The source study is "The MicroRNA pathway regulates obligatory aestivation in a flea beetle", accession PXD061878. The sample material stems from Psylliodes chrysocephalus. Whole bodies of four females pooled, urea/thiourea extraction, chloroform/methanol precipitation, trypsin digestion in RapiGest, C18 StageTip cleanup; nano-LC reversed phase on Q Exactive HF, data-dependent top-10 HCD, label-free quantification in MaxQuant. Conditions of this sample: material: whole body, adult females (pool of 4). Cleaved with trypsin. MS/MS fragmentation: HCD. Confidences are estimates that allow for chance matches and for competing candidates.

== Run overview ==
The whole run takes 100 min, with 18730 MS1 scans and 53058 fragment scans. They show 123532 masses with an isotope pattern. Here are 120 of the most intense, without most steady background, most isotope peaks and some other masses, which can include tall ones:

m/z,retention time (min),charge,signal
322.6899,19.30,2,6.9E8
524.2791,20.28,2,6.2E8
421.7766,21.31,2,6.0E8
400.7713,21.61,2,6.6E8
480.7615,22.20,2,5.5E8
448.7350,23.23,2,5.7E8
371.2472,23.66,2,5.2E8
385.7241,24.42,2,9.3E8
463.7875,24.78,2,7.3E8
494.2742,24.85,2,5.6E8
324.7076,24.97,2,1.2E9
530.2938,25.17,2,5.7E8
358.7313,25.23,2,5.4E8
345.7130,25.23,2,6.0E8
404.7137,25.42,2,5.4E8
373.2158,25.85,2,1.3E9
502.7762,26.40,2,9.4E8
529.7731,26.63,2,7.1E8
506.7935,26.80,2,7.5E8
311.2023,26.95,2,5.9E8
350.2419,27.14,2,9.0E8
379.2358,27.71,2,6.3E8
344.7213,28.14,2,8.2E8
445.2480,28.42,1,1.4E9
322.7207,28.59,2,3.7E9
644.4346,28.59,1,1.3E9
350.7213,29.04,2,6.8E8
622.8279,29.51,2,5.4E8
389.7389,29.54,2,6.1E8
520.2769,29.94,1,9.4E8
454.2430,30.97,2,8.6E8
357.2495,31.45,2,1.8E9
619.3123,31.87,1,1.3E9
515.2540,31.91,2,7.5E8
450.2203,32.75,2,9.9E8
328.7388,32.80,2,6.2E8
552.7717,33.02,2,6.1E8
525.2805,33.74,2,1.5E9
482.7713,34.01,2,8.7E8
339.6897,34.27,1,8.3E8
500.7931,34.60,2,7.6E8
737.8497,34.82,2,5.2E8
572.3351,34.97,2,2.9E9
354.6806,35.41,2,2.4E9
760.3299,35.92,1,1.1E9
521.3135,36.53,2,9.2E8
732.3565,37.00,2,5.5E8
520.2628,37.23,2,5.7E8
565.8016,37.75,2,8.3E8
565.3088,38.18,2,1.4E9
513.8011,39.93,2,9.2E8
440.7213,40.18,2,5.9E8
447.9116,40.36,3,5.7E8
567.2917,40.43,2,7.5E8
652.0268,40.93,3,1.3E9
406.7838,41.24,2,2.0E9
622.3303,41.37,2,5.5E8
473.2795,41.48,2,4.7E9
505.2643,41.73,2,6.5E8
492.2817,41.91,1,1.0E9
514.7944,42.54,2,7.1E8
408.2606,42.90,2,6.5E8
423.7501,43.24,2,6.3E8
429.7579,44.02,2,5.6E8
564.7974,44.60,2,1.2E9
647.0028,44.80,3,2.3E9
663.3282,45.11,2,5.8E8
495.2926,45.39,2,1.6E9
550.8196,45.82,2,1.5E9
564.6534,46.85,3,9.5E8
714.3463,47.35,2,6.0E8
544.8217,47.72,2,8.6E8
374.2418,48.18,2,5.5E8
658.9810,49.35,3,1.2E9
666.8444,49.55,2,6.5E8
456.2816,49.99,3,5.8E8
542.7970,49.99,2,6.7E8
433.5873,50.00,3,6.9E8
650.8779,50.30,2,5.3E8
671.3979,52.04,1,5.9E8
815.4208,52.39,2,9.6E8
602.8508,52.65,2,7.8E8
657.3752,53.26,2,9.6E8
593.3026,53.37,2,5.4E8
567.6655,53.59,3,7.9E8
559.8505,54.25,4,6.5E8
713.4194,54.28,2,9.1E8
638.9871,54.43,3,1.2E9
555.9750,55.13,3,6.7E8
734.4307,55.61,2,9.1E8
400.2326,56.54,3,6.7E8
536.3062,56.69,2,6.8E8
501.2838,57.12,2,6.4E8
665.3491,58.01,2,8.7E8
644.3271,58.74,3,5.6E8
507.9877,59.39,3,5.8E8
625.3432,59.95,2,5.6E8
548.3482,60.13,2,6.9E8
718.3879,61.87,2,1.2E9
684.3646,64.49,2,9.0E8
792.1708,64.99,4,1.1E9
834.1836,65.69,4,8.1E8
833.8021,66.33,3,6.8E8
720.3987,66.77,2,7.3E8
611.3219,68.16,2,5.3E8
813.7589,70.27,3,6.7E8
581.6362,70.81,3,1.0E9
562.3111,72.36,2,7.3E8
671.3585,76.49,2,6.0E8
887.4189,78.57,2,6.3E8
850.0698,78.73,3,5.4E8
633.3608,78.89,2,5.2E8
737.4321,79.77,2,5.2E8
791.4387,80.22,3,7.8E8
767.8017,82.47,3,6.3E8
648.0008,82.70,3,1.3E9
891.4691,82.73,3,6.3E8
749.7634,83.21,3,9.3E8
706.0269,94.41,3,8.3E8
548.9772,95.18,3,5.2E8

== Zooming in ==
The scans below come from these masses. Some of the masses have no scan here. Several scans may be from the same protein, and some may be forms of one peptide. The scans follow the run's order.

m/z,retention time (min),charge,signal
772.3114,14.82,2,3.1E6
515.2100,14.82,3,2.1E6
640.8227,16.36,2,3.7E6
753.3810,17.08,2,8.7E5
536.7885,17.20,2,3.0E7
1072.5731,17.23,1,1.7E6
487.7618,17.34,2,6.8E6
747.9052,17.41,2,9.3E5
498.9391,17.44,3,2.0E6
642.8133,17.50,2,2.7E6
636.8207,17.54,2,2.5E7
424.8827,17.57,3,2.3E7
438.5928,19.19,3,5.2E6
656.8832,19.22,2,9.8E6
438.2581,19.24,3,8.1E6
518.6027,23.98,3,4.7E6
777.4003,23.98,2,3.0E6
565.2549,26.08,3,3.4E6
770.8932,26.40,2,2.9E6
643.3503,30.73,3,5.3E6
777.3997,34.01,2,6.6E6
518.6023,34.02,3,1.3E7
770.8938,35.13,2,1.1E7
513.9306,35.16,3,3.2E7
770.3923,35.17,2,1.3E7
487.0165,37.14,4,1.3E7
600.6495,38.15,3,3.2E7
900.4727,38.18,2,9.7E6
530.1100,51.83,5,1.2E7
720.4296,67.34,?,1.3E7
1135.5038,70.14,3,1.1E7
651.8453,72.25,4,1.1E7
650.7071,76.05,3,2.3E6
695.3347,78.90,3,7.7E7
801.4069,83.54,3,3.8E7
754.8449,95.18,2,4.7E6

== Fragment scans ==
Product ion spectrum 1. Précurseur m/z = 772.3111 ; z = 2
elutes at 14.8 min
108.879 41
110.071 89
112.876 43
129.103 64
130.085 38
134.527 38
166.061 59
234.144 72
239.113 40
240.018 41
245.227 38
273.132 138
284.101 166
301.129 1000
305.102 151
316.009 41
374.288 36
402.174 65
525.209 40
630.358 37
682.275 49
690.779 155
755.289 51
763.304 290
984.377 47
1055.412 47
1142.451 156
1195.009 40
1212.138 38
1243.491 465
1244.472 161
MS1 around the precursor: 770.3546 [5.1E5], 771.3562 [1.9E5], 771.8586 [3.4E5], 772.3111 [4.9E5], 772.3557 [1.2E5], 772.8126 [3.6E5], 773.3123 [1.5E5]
Best candidate: YHTSASGDEAC(+57.02)SMK - probable, 90%
Protein: Heat shock protein 83 (PSYICH_LOCUS6108, A0A9P0GD21)
Assigned peaks: [(110.07, "imm H"), (129.10, "y1-H2O"), (130.09, "y1-NH3"), (239.11, "int(HT)"), (273.13, "a2"), (301.13, "b2"), (402.17, "b3"), (690.78, "y13++"), (763.30, "precursor-H2O++"), (984.38, "y9"), (1055.41, "y10"), (1142.45, "y11"), (1243.49, "y12")]

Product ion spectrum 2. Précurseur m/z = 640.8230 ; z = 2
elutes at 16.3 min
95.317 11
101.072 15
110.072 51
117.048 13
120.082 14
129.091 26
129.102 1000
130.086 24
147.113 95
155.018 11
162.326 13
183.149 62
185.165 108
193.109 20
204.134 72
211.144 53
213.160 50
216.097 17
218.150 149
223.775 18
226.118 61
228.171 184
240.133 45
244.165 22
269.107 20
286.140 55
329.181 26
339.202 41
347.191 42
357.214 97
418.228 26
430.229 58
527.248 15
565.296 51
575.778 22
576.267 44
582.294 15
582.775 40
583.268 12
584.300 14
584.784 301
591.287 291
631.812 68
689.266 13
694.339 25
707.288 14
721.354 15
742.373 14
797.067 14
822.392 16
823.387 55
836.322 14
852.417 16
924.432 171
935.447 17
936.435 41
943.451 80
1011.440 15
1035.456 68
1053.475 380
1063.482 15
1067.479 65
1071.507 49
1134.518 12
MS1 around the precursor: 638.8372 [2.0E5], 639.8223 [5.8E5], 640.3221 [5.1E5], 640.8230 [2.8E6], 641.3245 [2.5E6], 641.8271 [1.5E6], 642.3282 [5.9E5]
Best candidate: VKETEEFAEAK - confident, 99%
Protein: Uncharacterized protein (PSYICH_LOCUS7382, A0A9P0GE83)
Assigned peaks: [(120.08, "imm F"), (129.10, "y1-H2O"), (130.09, "y1-NH3"), (147.11, "y1"), (211.14, "b2-NH3"), (218.15, "y2"), (228.17, "b2"), (329.18, "y3-H2O"), (339.20, "b3-H2O"), (347.19, "y3"), (357.21, "b3"), (418.23, "y4"), (527.25, "y9++"), (565.30, "y5"), (582.78, "y10-NH3++"), (591.29, "y10++"), (631.81, "precursor-H2O++"), (694.34, "y6"), (823.39, "y7"), (924.43, "y8"), (1035.46, "y9-H2O"), (1053.48, "y9"), (1063.48, "b9"), (1134.52, "b10")]

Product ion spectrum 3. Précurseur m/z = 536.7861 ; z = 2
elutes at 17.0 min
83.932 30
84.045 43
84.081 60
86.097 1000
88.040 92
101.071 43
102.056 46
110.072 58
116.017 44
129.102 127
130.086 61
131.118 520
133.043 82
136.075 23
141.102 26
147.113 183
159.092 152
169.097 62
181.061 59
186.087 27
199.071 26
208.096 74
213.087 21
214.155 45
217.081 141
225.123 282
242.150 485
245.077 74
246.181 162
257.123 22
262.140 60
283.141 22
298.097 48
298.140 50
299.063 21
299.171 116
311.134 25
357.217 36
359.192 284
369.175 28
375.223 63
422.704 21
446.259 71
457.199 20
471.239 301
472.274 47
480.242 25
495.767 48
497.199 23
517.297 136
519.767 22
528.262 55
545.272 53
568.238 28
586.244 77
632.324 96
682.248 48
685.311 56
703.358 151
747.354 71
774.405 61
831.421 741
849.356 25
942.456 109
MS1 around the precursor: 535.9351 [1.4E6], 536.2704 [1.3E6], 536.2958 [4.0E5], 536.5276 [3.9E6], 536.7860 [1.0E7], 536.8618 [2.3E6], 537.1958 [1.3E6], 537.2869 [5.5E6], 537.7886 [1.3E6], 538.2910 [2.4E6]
Best candidate: LQGAADAAEVK - confident, 99%
Protein: Uncharacterized protein (PSYICH_LOCUS7382, A0A9P0GE83)
Assigned peaks: [(84.05, "imm E-H2O"), (84.08, "imm K-NH3"), (86.10, "imm L/I"), (88.04, "imm D"), (101.07, "imm Q"), (102.06, "imm E"), (129.10, "y1-H2O"), (130.09, "y1-NH3"), (147.11, "y1"), (186.09, "int(QG)"), (214.16, "a2"), (225.12, "b2-NH3"), (242.15, "b2"), (246.18, "y2"), (257.12, "int(QGA)"), (299.17, "b3"), (357.22, "y3-H2O"), (375.22, "y3"), (446.26, "y4"), (471.24, "y10-H2O++"), (480.24, "y10++"), (517.30, "y5"), (632.32, "y6"), (703.36, "y7"), (774.41, "y8"), (831.42, "y9"), (942.46, "y10-NH3")]

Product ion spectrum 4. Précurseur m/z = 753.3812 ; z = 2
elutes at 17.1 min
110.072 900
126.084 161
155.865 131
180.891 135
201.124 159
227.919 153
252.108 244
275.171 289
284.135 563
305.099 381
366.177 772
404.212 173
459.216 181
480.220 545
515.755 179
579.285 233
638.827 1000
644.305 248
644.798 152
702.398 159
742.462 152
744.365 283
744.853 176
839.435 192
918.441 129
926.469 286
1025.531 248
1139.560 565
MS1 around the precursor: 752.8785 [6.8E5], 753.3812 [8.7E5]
Best candidate: DIHNVSHNIAEGAK picked at isotope +1 - confident, 99%
Protein: Uncharacterized protein (PSYICH_LOCUS7382, A0A9P0GE83)
Assigned peaks: [(110.07, "imm H"), (201.12, "a2"), (252.11, "int(HN)"), (275.17, "y3"), (366.18, "b3"), (404.21, "y4"), (459.22, "b8++"), (480.22, "b4"), (515.76, "b9++"), (579.29, "b5"), (638.83, "y12++"), (644.31, "b12++"), (744.37, "precursor-NH3++"), (839.44, "y8"), (926.47, "y9"), (1025.53, "y10"), (1139.56, "y11")]

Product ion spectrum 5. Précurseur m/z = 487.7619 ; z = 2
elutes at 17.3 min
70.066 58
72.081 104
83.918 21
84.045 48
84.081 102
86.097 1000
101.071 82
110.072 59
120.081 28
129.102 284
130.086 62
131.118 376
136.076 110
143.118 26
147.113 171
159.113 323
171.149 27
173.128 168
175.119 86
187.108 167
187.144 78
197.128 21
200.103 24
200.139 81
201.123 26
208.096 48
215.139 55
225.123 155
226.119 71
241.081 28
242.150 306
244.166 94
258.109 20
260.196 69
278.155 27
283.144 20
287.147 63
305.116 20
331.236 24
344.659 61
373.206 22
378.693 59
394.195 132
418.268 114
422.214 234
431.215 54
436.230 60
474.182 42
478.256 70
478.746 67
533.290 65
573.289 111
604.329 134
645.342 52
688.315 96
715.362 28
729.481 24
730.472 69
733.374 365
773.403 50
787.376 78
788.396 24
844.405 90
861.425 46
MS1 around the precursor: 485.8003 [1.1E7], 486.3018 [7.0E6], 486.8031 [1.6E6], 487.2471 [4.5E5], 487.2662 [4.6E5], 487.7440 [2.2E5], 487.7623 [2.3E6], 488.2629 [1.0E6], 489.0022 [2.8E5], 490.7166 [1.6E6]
Best candidate: LQEADSALK - confident, 99%
Protein: Uncharacterized protein (PSYICH_LOCUS7382, A0A9P0GE83)
Assigned peaks: [(84.05, "imm E-H2O"), (84.08, "imm K-NH3"), (86.10, "imm L/I"), (101.07, "imm Q"), (129.10, "y1-H2O"), (130.09, "y1-NH3"), (147.11, "y1"), (201.12, "y4-NH3++"), (225.12, "b2-NH3"), (242.15, "b2"), (258.11, "int(QE)"), (260.20, "y2"), (331.24, "y3"), (418.27, "y4"), (422.21, "y8-H2O++"), (431.22, "y8++"), (533.29, "y5"), (604.33, "y6"), (715.36, "y7-H2O"), (733.37, "y7"), (844.41, "y8-NH3"), (861.43, "y8")]

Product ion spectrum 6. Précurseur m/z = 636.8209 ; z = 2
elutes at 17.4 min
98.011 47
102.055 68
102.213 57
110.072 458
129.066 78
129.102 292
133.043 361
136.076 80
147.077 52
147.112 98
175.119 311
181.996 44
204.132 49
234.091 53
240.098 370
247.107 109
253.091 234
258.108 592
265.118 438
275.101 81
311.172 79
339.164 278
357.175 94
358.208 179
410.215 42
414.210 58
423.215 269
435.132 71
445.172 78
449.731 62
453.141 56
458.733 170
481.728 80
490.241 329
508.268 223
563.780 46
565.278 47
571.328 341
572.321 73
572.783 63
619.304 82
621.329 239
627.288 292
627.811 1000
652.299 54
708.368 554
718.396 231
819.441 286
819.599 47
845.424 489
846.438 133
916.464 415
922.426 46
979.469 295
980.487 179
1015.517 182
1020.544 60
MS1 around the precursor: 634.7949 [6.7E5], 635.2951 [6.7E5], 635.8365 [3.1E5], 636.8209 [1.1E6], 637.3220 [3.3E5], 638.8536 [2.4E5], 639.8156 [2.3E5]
Best candidate: EQVAHSAFVER - confident, 99%
Protein: Heat shock protein 83 (PSYICH_LOCUS6108, A0A9P0GD21)
Assigned peaks: [(102.06, "a1"), (110.07, "imm H"), (175.12, "y1"), (240.10, "b2-H2O"), (258.11, "b2"), (311.17, "y5++"), (339.16, "b3-H2O"), (357.18, "b3"), (414.21, "y7-H2O++"), (423.22, "y7++"), (449.73, "y8-H2O++"), (458.73, "y8++"), (508.27, "y9++"), (563.78, "y10-NH3++"), (565.28, "b5"), (621.33, "y5"), (627.81, "precursor-H2O++"), (652.30, "b6"), (708.37, "y6"), (845.42, "y7"), (916.46, "y8"), (1015.52, "y9")]

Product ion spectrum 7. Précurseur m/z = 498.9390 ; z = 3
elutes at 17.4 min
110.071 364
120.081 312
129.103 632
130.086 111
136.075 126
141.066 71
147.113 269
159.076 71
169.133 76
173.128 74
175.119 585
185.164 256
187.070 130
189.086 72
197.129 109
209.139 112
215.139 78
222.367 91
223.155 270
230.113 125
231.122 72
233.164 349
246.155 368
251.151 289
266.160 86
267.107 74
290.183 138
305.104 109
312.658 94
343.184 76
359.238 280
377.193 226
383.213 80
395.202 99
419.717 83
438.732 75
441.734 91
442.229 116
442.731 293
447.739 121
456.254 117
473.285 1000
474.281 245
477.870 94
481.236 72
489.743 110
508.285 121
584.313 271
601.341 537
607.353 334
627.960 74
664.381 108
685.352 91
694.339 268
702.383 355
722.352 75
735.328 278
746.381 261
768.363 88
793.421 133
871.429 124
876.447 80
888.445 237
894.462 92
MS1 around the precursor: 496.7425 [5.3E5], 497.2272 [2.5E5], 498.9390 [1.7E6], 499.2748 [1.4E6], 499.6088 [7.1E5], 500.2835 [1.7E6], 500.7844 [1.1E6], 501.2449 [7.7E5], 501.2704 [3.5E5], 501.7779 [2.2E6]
Best candidate: KHEIVGETQNLAR - confident, 99%
Protein: Uncharacterized protein (PSYICH_LOCUS7382, A0A9P0GE83)
Assigned peaks: [(110.07, "imm H"), (159.08, "int(GE-CO)"), (175.12, "y1"), (187.07, "int(GE)"), (230.11, "int(TQ)"), (246.16, "y2"), (266.16, "b2"), (267.11, "int(HE)"), (343.18, "y6-NH3++"), (359.24, "y3"), (377.19, "b3-H2O"), (395.20, "b3"), (438.73, "b8-H2O++"), (447.74, "b8++"), (456.25, "y4-NH3"), (473.29, "y4"), (508.29, "b4"), (584.31, "y5-NH3"), (601.34, "y5"), (607.35, "b5"), (664.38, "b6"), (685.35, "y6-NH3"), (702.38, "y6"), (793.42, "b7"), (871.43, "y8-NH3"), (876.45, "b8-H2O"), (888.45, "y8"), (894.46, "b8")]

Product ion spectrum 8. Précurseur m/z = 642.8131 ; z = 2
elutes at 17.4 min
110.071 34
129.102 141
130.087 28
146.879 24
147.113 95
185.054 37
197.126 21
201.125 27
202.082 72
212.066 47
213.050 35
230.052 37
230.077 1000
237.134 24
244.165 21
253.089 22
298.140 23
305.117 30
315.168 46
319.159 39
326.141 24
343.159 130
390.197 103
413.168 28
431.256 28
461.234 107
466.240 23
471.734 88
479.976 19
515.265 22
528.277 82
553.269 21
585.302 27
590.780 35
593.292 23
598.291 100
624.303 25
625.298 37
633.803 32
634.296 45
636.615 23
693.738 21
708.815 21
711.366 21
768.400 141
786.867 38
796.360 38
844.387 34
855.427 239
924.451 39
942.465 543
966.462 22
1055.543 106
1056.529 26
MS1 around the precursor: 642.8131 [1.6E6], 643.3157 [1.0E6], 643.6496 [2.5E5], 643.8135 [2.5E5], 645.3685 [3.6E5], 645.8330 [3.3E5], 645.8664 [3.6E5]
Best candidate: DNISSGLHAAGDK - confident, 99%
Protein: Uncharacterized protein (PSYICH_LOCUS7382, A0A9P0GE83)
Assigned peaks: [(110.07, "imm H"), (129.10, "y1-H2O"), (130.09, "y1-NH3"), (147.11, "y1"), (201.13, "int(IS)"), (202.08, "a2"), (212.07, "b2-H2O"), (213.05, "b2-NH3"), (230.08, "b2"), (315.17, "a3"), (319.16, "y3"), (343.16, "b3"), (390.20, "y4"), (413.17, "b4-NH3"), (461.23, "y5"), (471.73, "y10++"), (528.28, "y11++"), (585.30, "y12++"), (598.29, "y6"), (633.80, "precursor-H2O++"), (634.30, "precursor-NH3++"), (711.37, "y7"), (768.40, "y8"), (855.43, "y9"), (924.45, "y10-H2O"), (942.47, "y10"), (966.46, "b10"), (1055.54, "y11")]

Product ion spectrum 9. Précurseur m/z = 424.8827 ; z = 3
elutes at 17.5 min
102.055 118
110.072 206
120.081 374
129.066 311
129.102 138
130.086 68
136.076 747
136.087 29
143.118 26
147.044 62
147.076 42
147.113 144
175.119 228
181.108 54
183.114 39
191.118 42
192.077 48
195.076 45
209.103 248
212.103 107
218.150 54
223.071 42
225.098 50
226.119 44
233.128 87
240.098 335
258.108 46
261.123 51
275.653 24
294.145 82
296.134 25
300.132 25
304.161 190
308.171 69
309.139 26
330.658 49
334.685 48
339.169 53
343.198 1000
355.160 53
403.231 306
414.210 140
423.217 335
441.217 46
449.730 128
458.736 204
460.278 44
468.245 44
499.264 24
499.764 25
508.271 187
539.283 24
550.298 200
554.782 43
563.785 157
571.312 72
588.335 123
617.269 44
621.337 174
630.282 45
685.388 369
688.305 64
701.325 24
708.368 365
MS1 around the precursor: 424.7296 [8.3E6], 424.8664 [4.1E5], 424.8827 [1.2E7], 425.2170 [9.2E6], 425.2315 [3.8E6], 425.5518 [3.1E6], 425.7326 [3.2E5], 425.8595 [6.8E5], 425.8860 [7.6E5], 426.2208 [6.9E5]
Same neutral mass as scan 6, in a different charge state and at about the same time. The peaks in common include scan 6's b2, y1, y5, y6, y7++, y8++ and y9++.
Best candidate: EQVAHSAFVER - confident, 99%
Protein: Heat shock protein 83 (PSYICH_LOCUS6108, A0A9P0GD21)
Assigned peaks: [(102.06, "a1"), (110.07, "imm H"), (120.08, "imm F"), (175.12, "y1"), (181.11, "int(AH-CO)"), (209.10, "int(AH)"), (225.10, "int(HS)"), (240.10, "b2-H2O"), (258.11, "b2"), (275.65, "y4++"), (296.13, "int(AHS)"), (304.16, "y2"), (308.17, "int(VAH)"), (339.17, "b3-H2O"), (403.23, "y3"), (414.21, "y7-H2O++"), (423.22, "y7++"), (449.73, "y8-H2O++"), (458.74, "y8++"), (499.26, "y9-H2O++"), (499.76, "y9-H2O++ 13C"), (508.27, "y9++"), (550.30, "y4"), (563.79, "y10-NH3++"), (621.34, "y5"), (708.37, "y6")]

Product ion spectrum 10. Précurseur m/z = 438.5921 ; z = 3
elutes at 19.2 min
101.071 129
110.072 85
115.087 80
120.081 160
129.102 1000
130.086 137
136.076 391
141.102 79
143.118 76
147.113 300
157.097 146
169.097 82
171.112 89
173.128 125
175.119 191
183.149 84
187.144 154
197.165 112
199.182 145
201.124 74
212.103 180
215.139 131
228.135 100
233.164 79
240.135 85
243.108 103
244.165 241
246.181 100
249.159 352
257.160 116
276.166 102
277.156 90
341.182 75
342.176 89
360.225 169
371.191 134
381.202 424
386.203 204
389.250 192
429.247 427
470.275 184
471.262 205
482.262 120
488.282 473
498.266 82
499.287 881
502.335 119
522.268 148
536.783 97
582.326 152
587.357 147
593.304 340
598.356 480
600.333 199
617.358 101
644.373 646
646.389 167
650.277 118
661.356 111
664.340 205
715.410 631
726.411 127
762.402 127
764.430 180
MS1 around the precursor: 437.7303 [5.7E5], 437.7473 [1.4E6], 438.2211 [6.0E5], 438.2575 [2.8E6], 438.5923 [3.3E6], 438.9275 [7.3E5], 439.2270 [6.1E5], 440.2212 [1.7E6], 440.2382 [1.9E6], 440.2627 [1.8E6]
Best candidate: KQELVAGVQNVK picked at isotope +1 - confident, 99%
Protein: Uncharacterized protein (PSYICH_LOCUS7382, A0A9P0GE83)
Assigned peaks: [(101.07, "imm Q"), (120.08, "b2-H2O++"), (129.10, "y1-H2O"), (130.09, "y1-NH3"), (147.11, "y1"), (228.14, "int(VAG)"), (240.14, "b2-NH3"), (246.18, "y2"), (257.16, "b2"), (342.18, "int(VQN)"), (360.23, "y3"), (371.19, "int(QEL)"), (386.20, "b3"), (470.28, "y4-H2O"), (482.26, "b4-NH3"), (488.28, "y4"), (499.29, "b4"), (587.36, "y5"), (598.36, "b5"), (644.37, "y6"), (715.41, "y7"), (726.41, "b7")]

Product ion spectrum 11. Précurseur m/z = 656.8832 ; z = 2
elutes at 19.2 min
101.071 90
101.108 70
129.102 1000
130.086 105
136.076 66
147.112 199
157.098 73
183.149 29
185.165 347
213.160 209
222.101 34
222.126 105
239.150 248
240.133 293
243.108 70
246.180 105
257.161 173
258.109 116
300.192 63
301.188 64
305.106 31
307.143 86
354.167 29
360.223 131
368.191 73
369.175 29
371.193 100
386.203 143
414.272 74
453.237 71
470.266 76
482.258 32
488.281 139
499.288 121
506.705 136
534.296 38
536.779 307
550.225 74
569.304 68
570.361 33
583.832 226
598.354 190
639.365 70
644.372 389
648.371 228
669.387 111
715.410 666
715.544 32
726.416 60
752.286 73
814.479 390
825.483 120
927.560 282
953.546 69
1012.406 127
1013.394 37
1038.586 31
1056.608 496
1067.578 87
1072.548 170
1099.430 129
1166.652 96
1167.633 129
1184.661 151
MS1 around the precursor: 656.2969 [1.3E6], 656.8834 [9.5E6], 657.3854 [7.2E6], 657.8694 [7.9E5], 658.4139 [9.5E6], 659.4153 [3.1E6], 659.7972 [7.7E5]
Best candidate: KQELVAGVQNVK - confident, 99%
Protein: Uncharacterized protein (PSYICH_LOCUS7382, A0A9P0GE83)
Assigned peaks: [(101.07, "imm Q"), (101.11, "a1"), (129.10, "y1-H2O"), (130.09, "y1-NH3"), (147.11, "y1"), (157.10, "int(GV)"), (239.15, "b2-H2O"), (240.13, "b2-NH3"), (243.11, "int(QN)"), (246.18, "y2"), (257.16, "b2"), (258.11, "int(QE)"), (360.22, "y3"), (368.19, "b3-H2O"), (369.18, "b3-NH3"), (371.19, "int(QEL)"), (386.20, "b3"), (482.26, "b4-NH3"), (488.28, "y4"), (499.29, "b4"), (534.30, "b10++"), (570.36, "a5"), (583.83, "b11++"), (598.35, "b5"), (644.37, "y6"), (648.37, "precursor-NH3++"), (669.39, "b6"), (715.41, "y7"), (726.42, "b7"), (814.48, "y8"), (825.48, "b8"), (927.56, "y9"), (953.55, "b9"), (1038.59, "y10-H2O"), (1056.61, "y10"), (1067.58, "b10"), (1166.65, "b11"), (1167.63, "y11-NH3"), (1184.66, "y11")]
Probable second peptide in the scan: VISPYNSEDC(+57.02)K (2+), giving b2 213.16, b3 300.19, y2 307.14, y6 752.29, y8 1012.41, y9 1099.43

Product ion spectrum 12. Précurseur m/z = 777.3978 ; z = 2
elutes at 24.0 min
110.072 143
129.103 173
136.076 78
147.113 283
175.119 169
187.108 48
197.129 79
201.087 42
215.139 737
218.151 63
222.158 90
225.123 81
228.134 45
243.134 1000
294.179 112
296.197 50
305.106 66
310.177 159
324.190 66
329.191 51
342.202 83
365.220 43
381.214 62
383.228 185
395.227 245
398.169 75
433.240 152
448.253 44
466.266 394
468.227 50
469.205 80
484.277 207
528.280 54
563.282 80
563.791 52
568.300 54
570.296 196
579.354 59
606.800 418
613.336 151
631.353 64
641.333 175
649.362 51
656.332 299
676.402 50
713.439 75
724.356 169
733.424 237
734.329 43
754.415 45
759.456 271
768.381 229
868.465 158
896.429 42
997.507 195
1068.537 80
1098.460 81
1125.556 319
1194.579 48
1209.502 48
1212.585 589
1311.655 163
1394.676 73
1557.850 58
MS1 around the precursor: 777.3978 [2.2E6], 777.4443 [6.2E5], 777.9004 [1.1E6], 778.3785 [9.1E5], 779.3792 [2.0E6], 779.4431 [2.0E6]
Best candidate: ELVSGAENLAHNTAK - confident, 99%
Protein: Uncharacterized protein (PSYICH_LOCUS7382, A0A9P0GE83)
Assigned peaks: [(110.07, "imm H"), (129.10, "y1-H2O"), (147.11, "y1"), (187.11, "int(VS)"), (201.09, "int(AE)"), (215.14, "a2"), (218.15, "y2"), (225.12, "b2-H2O"), (228.13, "int(NL)"), (243.13, "b2"), (324.19, "b3-H2O"), (342.20, "b3"), (433.24, "y4"), (563.28, "y11++"), (570.30, "y5"), (606.80, "y12++"), (641.33, "y6"), (656.33, "y13++"), (754.42, "y7"), (768.38, "precursor-H2O++"), (868.47, "y8"), (896.43, "b9-NH3"), (997.51, "y9"), (1068.54, "y10"), (1125.56, "y11"), (1194.58, "y12-H2O"), (1212.59, "y12"), (1311.66, "y13")]

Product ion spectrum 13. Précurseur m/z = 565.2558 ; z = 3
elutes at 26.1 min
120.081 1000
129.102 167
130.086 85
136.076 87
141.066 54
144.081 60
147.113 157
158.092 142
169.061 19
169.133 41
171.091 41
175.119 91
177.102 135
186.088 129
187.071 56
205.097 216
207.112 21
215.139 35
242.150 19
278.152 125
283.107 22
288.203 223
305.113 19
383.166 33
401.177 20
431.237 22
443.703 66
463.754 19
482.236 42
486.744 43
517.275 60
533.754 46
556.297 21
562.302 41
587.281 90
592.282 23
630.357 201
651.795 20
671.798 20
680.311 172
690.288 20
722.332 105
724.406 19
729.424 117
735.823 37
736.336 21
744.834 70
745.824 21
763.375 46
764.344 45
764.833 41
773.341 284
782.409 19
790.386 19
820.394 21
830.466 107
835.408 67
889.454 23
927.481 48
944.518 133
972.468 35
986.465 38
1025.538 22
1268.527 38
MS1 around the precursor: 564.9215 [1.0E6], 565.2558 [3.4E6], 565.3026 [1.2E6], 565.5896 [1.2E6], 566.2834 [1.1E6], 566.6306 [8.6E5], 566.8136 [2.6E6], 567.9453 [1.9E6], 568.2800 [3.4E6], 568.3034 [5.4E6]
Best candidate: FGEGESNHIC(+57.02)GNIMK picked at isotope +1 - confident, 99%
Protein: Vigilin N-terminal KH domain-containing protein (PSYICH_LOCUS6596, A0A9P0CTX1)
Assigned peaks: [(120.08, "imm F"), (129.10, "y1-H2O"), (130.09, "y1-NH3"), (147.11, "y1"), (169.06, "int(GE-H2O)"), (177.10, "a2"), (187.07, "int(GE)"), (205.10, "b2"), (278.15, "y2"), (486.74, "y8++"), (562.30, "y5"), (587.28, "y10++"), (651.80, "y11++"), (671.80, "y12-NH3++"), (680.31, "y12++"), (722.33, "y6"), (735.82, "y13-H2O++"), (744.83, "y13++"), (764.34, "y14-H2O++"), (773.34, "y14++"), (835.41, "y7"), (972.47, "y8")]

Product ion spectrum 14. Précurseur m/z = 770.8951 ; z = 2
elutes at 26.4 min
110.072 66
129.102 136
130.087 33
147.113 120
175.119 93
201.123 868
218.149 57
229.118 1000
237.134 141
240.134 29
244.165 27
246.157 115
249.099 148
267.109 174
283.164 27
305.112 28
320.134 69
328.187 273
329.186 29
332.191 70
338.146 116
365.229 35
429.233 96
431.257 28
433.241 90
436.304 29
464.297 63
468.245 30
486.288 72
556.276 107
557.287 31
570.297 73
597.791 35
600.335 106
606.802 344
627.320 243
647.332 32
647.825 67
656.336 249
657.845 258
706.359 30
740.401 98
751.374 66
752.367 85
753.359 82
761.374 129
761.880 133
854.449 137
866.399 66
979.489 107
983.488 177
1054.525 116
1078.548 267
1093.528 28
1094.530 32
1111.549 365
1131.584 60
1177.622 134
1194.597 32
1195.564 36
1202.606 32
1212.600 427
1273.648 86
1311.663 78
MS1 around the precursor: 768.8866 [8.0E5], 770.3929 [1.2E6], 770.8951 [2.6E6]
Best candidate: DIVTGAENLGHNTAK picked at isotope +1 - confident, 99%
Protein: Uncharacterized protein (PSYICH_LOCUS7382, A0A9P0GE83)
Assigned peaks: [(110.07, "imm H"), (129.10, "y1-H2O"), (130.09, "y1-NH3"), (147.11, "y1"), (201.12, "a2"), (218.15, "y2"), (229.12, "b2"), (328.19, "b3"), (429.23, "b4"), (433.24, "y4"), (468.25, "b5-H2O"), (556.28, "y11++"), (557.29, "b6"), (570.30, "y5"), (597.79, "y12-H2O++"), (606.80, "y12++"), (627.32, "y6"), (647.33, "y13-H2O++"), (647.83, "y13-NH3++"), (656.34, "y13++"), (740.40, "y7"), (761.88, "precursor-NH3++"), (854.45, "y8"), (983.49, "y9"), (1054.53, "y10"), (1093.53, "y11-H2O"), (1094.53, "y11-NH3"), (1111.55, "y11"), (1194.60, "y12-H2O"), (1195.56, "y12-NH3"), (1212.60, "y12"), (1311.66, "y13")]

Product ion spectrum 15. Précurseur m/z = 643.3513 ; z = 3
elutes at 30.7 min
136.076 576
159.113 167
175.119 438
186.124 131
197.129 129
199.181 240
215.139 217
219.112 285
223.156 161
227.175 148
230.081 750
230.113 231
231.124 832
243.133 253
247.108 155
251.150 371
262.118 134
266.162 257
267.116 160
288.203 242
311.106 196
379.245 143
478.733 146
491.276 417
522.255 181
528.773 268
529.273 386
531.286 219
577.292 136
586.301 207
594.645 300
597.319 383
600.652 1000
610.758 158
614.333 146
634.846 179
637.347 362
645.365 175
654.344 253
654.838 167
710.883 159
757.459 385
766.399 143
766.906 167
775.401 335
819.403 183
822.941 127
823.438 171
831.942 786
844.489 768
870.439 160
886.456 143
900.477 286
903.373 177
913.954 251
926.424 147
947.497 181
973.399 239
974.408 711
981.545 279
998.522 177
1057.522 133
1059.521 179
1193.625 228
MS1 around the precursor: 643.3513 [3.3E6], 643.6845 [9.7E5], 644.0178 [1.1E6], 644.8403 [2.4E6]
Best candidate: KHLEINPDHSIIENLR - confident, 99%
Protein: Heat shock protein 83 (PSYICH_LOCUS6108, A0A9P0GD21)
Assigned peaks: [(175.12, "y1"), (266.16, "b2"), (288.20, "y2"), (379.25, "b3"), (491.28, "y8++"), (531.29, "y4"), (577.29, "b10-H2O++"), (586.30, "b10++"), (597.32, "y10++"), (600.65, "y15+++"), (637.35, "precursor-H2O+++"), (654.34, "y11++"), (710.88, "y12++"), (757.46, "y6"), (766.40, "y13-H2O++"), (766.91, "y13-H2O++ 13C"), (775.40, "y13++"), (822.94, "y14-H2O++"), (823.44, "y14-NH3++"), (831.94, "y14++"), (844.49, "y7"), (900.48, "y15++"), (947.50, "b8"), (981.55, "y8"), (1193.63, "y10")]

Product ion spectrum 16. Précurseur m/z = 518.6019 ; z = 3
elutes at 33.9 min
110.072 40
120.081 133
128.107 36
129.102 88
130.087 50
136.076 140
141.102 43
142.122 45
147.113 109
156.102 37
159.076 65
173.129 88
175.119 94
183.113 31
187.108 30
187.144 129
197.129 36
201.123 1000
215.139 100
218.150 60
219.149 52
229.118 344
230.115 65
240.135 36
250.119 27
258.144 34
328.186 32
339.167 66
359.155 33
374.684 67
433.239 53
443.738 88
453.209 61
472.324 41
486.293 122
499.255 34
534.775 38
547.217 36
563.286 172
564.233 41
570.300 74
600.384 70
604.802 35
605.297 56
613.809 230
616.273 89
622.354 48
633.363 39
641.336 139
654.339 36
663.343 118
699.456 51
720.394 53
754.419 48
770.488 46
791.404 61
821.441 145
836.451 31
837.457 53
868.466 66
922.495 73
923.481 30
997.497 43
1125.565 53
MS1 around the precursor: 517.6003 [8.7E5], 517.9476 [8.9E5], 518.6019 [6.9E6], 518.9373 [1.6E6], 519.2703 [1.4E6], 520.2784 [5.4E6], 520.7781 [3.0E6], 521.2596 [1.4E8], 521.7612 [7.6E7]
Best candidate: DIVTGAENLAHNTAK - confident, 99%
Protein: Uncharacterized protein (PSYICH_LOCUS7382, A0A9P0GE83)
Assigned peaks: [(110.07, "imm H"), (129.10, "y1-H2O"), (130.09, "y1-NH3"), (147.11, "y1"), (159.08, "int(TG)"), (201.12, "a2"), (218.15, "y2"), (229.12, "b2"), (230.12, "int(TGA)"), (240.14, "int(VTG-H2O)"), (258.14, "int(VTG)"), (328.19, "b3"), (359.16, "int(TGAE)"), (433.24, "y4"), (499.26, "y9++"), (534.78, "y10++"), (563.29, "y11++"), (570.30, "y5"), (604.80, "y12-H2O++"), (605.30, "y12-NH3++"), (613.81, "y12++"), (641.34, "y6"), (654.34, "y13-H2O++"), (663.34, "y13++"), (754.42, "y7"), (868.47, "y8"), (997.50, "y9"), (1125.57, "y11")]

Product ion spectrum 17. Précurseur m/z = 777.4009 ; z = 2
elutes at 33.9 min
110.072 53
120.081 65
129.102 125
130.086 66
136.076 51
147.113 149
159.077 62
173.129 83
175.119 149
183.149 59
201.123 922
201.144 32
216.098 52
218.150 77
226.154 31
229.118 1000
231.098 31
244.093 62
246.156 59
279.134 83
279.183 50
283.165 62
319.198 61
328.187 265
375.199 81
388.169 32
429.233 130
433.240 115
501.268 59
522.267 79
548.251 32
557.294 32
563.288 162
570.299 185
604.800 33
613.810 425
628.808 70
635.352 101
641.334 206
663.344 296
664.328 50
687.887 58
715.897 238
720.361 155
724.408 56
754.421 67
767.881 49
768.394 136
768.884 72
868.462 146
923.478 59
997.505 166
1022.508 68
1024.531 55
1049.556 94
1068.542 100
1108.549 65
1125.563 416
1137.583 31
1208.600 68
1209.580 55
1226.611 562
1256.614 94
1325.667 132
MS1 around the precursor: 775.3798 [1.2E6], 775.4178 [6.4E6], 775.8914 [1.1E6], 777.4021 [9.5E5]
Same neutral mass as scan 16, in a different charge state and at about the same time. Shared peaks include scan 16's y6, y7, y8, y9, y11, y11++, y12++ and y13++.
Best candidate: DIVTGAENLAHNTAK - confident, 99%
Protein: Uncharacterized protein (PSYICH_LOCUS7382, A0A9P0GE83)
Assigned peaks: [(110.07, "imm H"), (129.10, "y1-H2O"), (130.09, "y1-NH3"), (147.11, "y1"), (159.08, "int(TG)"), (201.12, "a2"), (216.10, "int(NT)"), (218.15, "y2"), (229.12, "b2"), (244.09, "int(EN)"), (319.20, "y3"), (328.19, "b3"), (429.23, "b4"), (433.24, "y4"), (557.29, "b6"), (563.29, "y11++"), (570.30, "y5"), (604.80, "y12-H2O++"), (613.81, "y12++"), (641.33, "y6"), (663.34, "y13++"), (754.42, "y7"), (768.39, "precursor-H2O++"), (768.88, "precursor-NH3++"), (868.46, "y8"), (997.51, "y9"), (1068.54, "y10"), (1125.56, "y11"), (1208.60, "y12-H2O"), (1209.58, "y12-NH3"), (1226.61, "y12")]

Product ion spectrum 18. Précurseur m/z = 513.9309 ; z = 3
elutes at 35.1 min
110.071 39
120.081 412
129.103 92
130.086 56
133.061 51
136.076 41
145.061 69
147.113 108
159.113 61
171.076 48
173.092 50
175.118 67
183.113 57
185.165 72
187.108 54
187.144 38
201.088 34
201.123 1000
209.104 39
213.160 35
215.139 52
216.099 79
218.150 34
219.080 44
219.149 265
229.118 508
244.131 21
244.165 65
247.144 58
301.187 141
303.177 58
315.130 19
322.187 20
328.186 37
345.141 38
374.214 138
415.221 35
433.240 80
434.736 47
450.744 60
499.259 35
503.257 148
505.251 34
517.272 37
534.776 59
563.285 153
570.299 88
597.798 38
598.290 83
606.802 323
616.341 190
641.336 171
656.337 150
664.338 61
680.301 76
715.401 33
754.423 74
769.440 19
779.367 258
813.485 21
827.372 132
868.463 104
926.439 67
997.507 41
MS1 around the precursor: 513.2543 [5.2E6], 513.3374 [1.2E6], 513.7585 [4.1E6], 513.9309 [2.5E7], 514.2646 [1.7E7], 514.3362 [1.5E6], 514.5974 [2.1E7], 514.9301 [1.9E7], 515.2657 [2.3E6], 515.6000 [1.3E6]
Best candidate: DLVSGAENLAHNTAK - confident, 99%
Protein: Uncharacterized protein (PSYICH_LOCUS7382, A0A9P0GE83)
Assigned peaks: [(110.07, "imm H"), (129.10, "y1-H2O"), (130.09, "y1-NH3"), (145.06, "int(SG)"), (147.11, "y1"), (159.11, "int(VS-CO)"), (173.09, "int(TA)"), (185.17, "int(LV-CO)"), (187.11, "int(VS)"), (201.09, "int(AE)"), (201.12, "a2"), (209.10, "int(AH)"), (213.16, "int(LV)"), (216.10, "int(NT)"), (218.15, "y2"), (229.12, "b2"), (244.13, "int(VSG)"), (301.19, "y3-H2O"), (315.13, "int(AEN)"), (322.19, "int(LAH)"), (328.19, "b3"), (345.14, "int(SGAE)"), (415.22, "b4"), (433.24, "y4"), (434.74, "y8++"), (499.26, "y9++"), (534.78, "y10++"), (563.29, "y11++"), (570.30, "y5"), (597.80, "y12-H2O++"), (598.29, "y12-NH3++"), (606.80, "y12++"), (641.34, "y6"), (656.34, "y13++"), (754.42, "y7"), (868.46, "y8"), (997.51, "y9")]

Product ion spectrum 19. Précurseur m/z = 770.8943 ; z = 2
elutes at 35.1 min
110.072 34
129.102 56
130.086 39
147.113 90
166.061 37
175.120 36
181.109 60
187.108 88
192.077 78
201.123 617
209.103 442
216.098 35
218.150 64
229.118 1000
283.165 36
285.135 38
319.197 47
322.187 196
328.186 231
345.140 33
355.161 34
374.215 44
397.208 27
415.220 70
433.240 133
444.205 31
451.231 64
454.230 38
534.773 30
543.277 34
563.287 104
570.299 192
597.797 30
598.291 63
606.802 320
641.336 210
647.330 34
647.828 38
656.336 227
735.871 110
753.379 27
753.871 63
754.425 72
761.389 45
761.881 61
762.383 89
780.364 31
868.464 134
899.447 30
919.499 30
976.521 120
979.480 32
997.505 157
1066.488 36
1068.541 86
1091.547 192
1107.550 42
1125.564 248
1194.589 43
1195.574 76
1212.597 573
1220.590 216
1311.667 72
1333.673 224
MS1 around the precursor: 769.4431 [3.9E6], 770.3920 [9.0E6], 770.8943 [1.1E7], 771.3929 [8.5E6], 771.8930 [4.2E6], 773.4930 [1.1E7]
Best candidate: DLVSGAENLAHNTAK picked at isotope +1 - confident, 99%
Protein: Uncharacterized protein (PSYICH_LOCUS7382, A0A9P0GE83)
Assigned peaks: [(110.07, "imm H"), (129.10, "y1-H2O"), (130.09, "y1-NH3"), (147.11, "y1"), (181.11, "int(AH-CO)"), (187.11, "int(VS)"), (201.12, "a2"), (209.10, "int(AH)"), (216.10, "int(NT)"), (218.15, "y2"), (229.12, "b2"), (319.20, "y3"), (322.19, "int(LAH)"), (328.19, "b3"), (345.14, "int(SGAE)"), (397.21, "b4-H2O"), (415.22, "b4"), (433.24, "y4"), (454.23, "b5-H2O"), (534.77, "y10++"), (543.28, "b6"), (563.29, "y11++"), (570.30, "y5"), (597.80, "y12-H2O++"), (598.29, "y12-NH3++"), (606.80, "y12++"), (641.34, "y6"), (647.33, "y13-H2O++"), (647.83, "y13-NH3++"), (656.34, "y13++"), (754.43, "y7"), (761.39, "precursor-H2O++"), (761.88, "precursor-NH3++"), (762.38, "precursor-NH3++ 13C"), (868.46, "y8"), (899.45, "b9"), (997.51, "y9"), (1068.54, "y10"), (1107.55, "b11"), (1125.56, "y11"), (1194.59, "y12-H2O"), (1195.57, "y12-NH3"), (1212.60, "y12"), (1311.67, "y13")]

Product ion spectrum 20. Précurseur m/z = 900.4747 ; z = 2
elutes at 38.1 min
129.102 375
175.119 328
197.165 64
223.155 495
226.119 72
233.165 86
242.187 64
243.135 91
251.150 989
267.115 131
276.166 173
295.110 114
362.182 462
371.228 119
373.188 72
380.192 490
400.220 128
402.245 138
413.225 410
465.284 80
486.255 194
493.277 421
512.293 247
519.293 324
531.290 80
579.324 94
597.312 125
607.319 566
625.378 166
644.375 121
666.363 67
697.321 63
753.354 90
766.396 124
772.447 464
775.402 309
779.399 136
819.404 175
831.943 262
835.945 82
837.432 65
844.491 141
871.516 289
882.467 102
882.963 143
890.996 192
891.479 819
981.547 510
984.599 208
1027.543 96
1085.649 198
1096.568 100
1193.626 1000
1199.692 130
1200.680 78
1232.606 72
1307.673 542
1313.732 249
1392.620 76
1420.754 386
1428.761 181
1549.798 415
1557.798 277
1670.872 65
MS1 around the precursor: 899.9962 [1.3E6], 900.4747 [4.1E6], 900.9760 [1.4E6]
Against scan 15, this peptide measures about 128.10 Da lighter. The peaks in common include that scan's y1, y4, y7, y8, y10, y10++, y13++ and y14++. Moved by the same mass: that scan's b3 to 251.15 (b2 here), b8 to 819.40 (b7 here).
Best candidate: HLEINPDHSIIENLR - confident, 99%
Protein: Heat shock protein 83 (PSYICH_LOCUS6108, A0A9P0GD21)
Assigned peaks: [(175.12, "y1"), (223.16, "a2"), (243.14, "int(LE)"), (251.15, "b2"), (362.18, "b3-H2O"), (380.19, "b3"), (402.25, "y3"), (465.28, "a4"), (493.28, "b4"), (531.29, "y4"), (579.32, "a5"), (597.31, "y10++"), (607.32, "b5"), (644.38, "y5"), (766.40, "y13-H2O++"), (775.40, "y13++"), (819.40, "b7"), (831.94, "y14++"), (844.49, "y7"), (981.55, "y8"), (1096.57, "y9"), (1193.63, "y10"), (1307.67, "y11"), (1420.75, "y12"), (1549.80, "y13")]

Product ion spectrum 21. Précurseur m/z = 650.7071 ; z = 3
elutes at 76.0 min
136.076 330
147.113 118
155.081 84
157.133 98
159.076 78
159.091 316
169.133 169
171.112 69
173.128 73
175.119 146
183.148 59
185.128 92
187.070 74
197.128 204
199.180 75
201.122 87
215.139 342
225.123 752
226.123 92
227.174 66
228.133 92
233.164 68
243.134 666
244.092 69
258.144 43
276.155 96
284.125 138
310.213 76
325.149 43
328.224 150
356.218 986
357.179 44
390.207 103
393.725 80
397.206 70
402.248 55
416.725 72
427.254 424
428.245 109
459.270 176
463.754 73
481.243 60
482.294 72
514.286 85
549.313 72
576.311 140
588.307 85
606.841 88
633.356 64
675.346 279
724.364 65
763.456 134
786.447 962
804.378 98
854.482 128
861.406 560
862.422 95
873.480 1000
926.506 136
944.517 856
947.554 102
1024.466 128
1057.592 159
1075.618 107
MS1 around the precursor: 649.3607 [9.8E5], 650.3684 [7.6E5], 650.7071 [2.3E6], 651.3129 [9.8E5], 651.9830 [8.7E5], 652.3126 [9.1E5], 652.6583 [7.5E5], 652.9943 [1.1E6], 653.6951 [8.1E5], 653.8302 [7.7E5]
Best candidate: ELPVLWHQALLTFVQR - probable, 90%
Protein: Bystin (PSYICH_LOCUS11741, A0A9P0GJ95)
Assigned peaks: [(159.09, "imm W"), (175.12, "y1"), (215.14, "a2"), (225.12, "b2-H2O"), (243.13, "b2"), (310.21, "int(LPV)"), (328.22, "int(LLT)"), (402.25, "y3"), (549.31, "y4"), (606.84, "y10++"), (763.46, "y6"), (854.48, "y14++"), (947.55, "y8"), (1075.62, "y9")]

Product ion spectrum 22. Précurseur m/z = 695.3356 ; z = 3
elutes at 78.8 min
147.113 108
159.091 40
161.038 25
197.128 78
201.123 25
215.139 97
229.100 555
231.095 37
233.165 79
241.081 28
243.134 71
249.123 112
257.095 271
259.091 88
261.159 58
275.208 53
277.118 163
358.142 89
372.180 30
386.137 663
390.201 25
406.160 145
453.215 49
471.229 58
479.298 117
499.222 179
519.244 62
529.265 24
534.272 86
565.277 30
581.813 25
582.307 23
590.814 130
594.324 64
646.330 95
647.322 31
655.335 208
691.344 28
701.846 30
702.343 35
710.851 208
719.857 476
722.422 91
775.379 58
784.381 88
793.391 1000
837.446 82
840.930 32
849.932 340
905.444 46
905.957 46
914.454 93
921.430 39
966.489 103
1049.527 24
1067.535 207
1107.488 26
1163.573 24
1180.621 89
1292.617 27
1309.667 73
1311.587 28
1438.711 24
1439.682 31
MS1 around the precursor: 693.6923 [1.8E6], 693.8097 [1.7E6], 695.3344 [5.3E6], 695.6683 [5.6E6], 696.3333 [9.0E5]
Best candidate: C(+39.99)LELFEELTEDKDGFKK - likely, 75%
Protein: Heat shock protein 83 (PSYICH_LOCUS6108, A0A9P0GD21), if the peptide is right
Assigned peaks: [(147.11, "y1"), (197.13, "int(LT-H2O)"), (215.14, "int(LT)"), (229.10, "a2"), (233.17, "int(LF-CO)"), (241.08, "int(EE-H2O)"), (243.13, "int(LE)"), (249.12, "int(FE-CO)"), (257.10, "b2"), (259.09, "int(EE)"), (261.16, "int(LF)"), (275.21, "y2"), (277.12, "int(FE)"), (358.14, "a3"), (386.14, "b3"), (390.20, "int(ELF)"), (406.16, "int(FEE)"), (471.23, "a4"), (479.30, "y4"), (499.22, "b4"), (519.24, "int(ELFE)"), (534.27, "y9++"), (581.81, "y10-H2O++"), (582.31, "y10-NH3++"), (590.81, "y10++"), (594.32, "y5"), (646.33, "y11-H2O++"), (655.34, "y11++"), (710.85, "y12-H2O++"), (719.86, "y12++"), (722.42, "y6"), (784.38, "y13-H2O++"), (793.39, "y13++"), (837.45, "y7"), (840.93, "y14-H2O++"), (849.93, "y14++"), (905.44, "y15-H2O++"), (914.45, "y15++"), (966.49, "y8"), (1049.53, "y9-H2O"), (1067.54, "y9"), (1180.62, "y10"), (1309.67, "y11"), (1438.71, "y12")]

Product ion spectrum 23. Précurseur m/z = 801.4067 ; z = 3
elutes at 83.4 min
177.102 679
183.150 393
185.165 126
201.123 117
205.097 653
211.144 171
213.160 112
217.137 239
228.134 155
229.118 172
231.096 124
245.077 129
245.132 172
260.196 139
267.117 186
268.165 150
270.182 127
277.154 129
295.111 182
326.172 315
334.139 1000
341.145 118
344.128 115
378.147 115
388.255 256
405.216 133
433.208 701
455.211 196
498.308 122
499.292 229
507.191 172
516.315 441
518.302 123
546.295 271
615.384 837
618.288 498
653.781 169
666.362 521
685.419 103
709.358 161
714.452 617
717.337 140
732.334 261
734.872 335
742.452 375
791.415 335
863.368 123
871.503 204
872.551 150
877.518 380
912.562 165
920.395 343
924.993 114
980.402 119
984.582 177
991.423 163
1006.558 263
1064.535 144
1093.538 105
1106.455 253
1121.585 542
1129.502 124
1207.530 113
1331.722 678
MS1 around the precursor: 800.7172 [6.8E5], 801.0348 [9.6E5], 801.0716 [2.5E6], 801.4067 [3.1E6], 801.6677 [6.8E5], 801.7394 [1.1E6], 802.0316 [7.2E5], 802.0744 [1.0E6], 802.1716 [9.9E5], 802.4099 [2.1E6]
Best candidate: GFEVIYMTEPIDEYVVQQLK picked at isotope +1 - confident, 99%
Protein: Heat shock protein 83 (PSYICH_LOCUS6108, A0A9P0GD21)
Assigned peaks: [(177.10, "a2"), (183.15, "int(PI-CO)"), (185.17, "int(VI-CO)"), (201.12, "int(EV-CO)"), (205.10, "b2"), (211.14, "int(PI)"), (213.16, "int(VI)"), (228.13, "int(VQ)"), (229.12, "int(EV)"), (231.10, "int(TE)"), (245.08, "int(DE)"), (260.20, "y2"), (267.12, "int(YM-CO)"), (277.15, "int(IY)"), (295.11, "int(YM)"), (326.17, "int(PID)"), (334.14, "b3"), (388.26, "y3"), (405.22, "a4"), (433.21, "b4"), (455.21, "int(EPID)"), (499.29, "y4-NH3"), (516.32, "y4"), (546.30, "b5"), (615.38, "y5"), (666.36, "y11++"), (709.36, "b6"), (714.45, "y6"), (877.52, "y7"), (1006.56, "y8"), (1121.59, "y9"), (1331.72, "y11")]

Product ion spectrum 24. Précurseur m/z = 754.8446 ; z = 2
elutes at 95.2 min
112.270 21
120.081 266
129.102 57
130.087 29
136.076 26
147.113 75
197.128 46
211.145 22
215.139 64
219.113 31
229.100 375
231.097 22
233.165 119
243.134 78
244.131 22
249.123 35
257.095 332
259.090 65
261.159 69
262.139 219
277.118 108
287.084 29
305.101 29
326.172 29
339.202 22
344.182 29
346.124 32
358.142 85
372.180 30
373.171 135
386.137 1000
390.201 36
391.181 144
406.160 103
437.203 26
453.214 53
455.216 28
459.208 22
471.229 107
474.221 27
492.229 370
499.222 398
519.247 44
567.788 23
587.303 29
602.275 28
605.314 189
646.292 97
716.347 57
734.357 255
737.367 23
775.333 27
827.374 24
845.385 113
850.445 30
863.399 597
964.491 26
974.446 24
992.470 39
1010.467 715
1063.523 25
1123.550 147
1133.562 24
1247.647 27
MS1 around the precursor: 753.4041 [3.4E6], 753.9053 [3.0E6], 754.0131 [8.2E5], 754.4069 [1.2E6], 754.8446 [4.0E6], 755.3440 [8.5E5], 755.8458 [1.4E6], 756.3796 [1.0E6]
Best candidate: C(+39.99)LELFEELTEDK - likely, 75%
Protein: Heat shock protein 83 (PSYICH_LOCUS6108, A0A9P0GD21), if the peptide is right
Assigned peaks: [(120.08, "imm F"), (129.10, "y1-H2O"), (130.09, "y1-NH3"), (147.11, "y1"), (197.13, "int(LT-H2O)"), (215.14, "int(LT)"), (229.10, "a2"), (231.10, "int(TE)"), (233.17, "int(LF-CO)"), (243.13, "int(LE)"), (244.13, "y2-H2O"), (249.12, "int(FE-CO)"), (257.10, "b2"), (259.09, "int(EE)"), (261.16, "int(LF)"), (262.14, "y2"), (277.12, "int(FE)"), (326.17, "int(ELT-H2O)"), (344.18, "int(ELT)"), (346.12, "int(TED)"), (358.14, "a3"), (373.17, "y3-H2O"), (386.14, "b3"), (390.20, "int(ELF)"), (391.18, "y3"), (406.16, "int(FEE)"), (459.21, "int(LTED)"), (471.23, "a4"), (474.22, "y4-H2O"), (492.23, "y4"), (499.22, "b4"), (519.25, "int(ELFE)"), (587.30, "y5-H2O"), (605.31, "y5"), (646.29, "b5"), (716.35, "y6-H2O"), (734.36, "y6"), (775.33, "b6"), (845.39, "y7-H2O"), (863.40, "y7"), (1010.47, "y8"), (1123.55, "y9")]

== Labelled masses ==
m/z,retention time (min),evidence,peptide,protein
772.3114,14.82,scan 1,YHTSASGDEAC(+57.02)SMK,Heat shock protein 83 (A0A9P0GD21)
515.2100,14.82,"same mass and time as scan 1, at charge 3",YHTSASGDEAC(+57.02)SMK,Heat shock protein 83 (A0A9P0GD21)
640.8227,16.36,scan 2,VKETEEFAEAK,Uncharacterized protein (A0A9P0GE83)
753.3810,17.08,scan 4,DIHNVSHNIAEGAK picked at isotope +1,Uncharacterized protein (A0A9P0GE83)
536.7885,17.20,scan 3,LQGAADAAEVK,Uncharacterized protein (A0A9P0GE83)
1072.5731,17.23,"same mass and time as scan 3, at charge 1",LQGAADAAEVK,Uncharacterized protein (A0A9P0GE83)
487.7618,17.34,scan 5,LQEADSALK,Uncharacterized protein (A0A9P0GE83)
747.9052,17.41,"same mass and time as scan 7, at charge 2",KHEIVGETQNLAR,Uncharacterized protein (A0A9P0GE83)
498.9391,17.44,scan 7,KHEIVGETQNLAR,Uncharacterized protein (A0A9P0GE83)
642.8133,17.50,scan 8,DNISSGLHAAGDK,Uncharacterized protein (A0A9P0GE83)
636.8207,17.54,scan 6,EQVAHSAFVER,Heat shock protein 83 (A0A9P0GD21)
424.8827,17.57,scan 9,EQVAHSAFVER,Heat shock protein 83 (A0A9P0GD21)
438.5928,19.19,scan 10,KQELVAGVQNVK picked at isotope +1,Uncharacterized protein (A0A9P0GE83)
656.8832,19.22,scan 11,KQELVAGVQNVK,Uncharacterized protein (A0A9P0GE83)
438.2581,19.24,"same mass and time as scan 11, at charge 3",KQELVAGVQNVK,Uncharacterized protein (A0A9P0GE83)
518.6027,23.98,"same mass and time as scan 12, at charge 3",ELVSGAENLAHNTAK,Uncharacterized protein (A0A9P0GE83)
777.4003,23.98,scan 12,ELVSGAENLAHNTAK,Uncharacterized protein (A0A9P0GE83)
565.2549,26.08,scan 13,FGEGESNHIC(+57.02)GNIMK picked at isotope +1,Vigilin N-terminal KH domain-containing protein (A0A9P0CTX1)
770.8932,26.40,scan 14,DIVTGAENLGHNTAK picked at isotope +1,Uncharacterized protein (A0A9P0GE83)
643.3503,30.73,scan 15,KHLEINPDHSIIENLR,Heat shock protein 83 (A0A9P0GD21)
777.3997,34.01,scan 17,DIVTGAENLAHNTAK,Uncharacterized protein (A0A9P0GE83)
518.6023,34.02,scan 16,DIVTGAENLAHNTAK,Uncharacterized protein (A0A9P0GE83)
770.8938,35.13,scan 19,DLVSGAENLAHNTAK picked at isotope +1,Uncharacterized protein (A0A9P0GE83)
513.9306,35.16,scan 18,DLVSGAENLAHNTAK,Uncharacterized protein (A0A9P0GE83)
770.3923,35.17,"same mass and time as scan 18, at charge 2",DLVSGAENLAHNTAK,Uncharacterized protein (A0A9P0GE83)
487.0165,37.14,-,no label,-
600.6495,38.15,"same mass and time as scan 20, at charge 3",HLEINPDHSIIENLR,Heat shock protein 83 (A0A9P0GD21)
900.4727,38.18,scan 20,HLEINPDHSIIENLR,Heat shock protein 83 (A0A9P0GD21)
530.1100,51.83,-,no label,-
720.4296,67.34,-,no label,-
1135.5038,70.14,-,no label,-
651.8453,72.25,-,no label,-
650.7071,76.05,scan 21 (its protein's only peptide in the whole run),ELPVLWHQALLTFVQR,Bystin (A0A9P0GJ95) (rests on one peptide)
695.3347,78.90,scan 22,C(+39.99)LELFEELTEDKDGFKK (uncertain),"Heat shock protein 83 (A0A9P0GD21), if the peptide is right"
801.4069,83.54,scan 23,GFEVIYMTEPIDEYVVQQLK picked at isotope +1,Heat shock protein 83 (A0A9P0GD21)
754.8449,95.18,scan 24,C(+39.99)LELFEELTEDK (uncertain),"Heat shock protein 83 (A0A9P0GD21), if the peptide is right"

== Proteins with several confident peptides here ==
- Scans 1, 6, 9, 15, 20 and 23: 5 peptides of Heat shock protein 83 (PSYICH_LOCUS6108, A0A9P0GD21). These scans cover residues 452-465, 487-497, 502-521 and 619-634 of its 719 residues. Scans 22 and 24 may belong here too.
- Scans 2, 3, 4, 5, 7, 8, 10, 11, 12, 14, 16, 17, 18 and 19: 11 peptides of Uncharacterized protein (PSYICH_LOCUS7382, A0A9P0GE83). These scans cover residues 50-63, 106-114, 135-145, 226-238, 257-271, 348-362, 410-424, 448-470, 869-883 and 1014-1026 of its 1130 residues.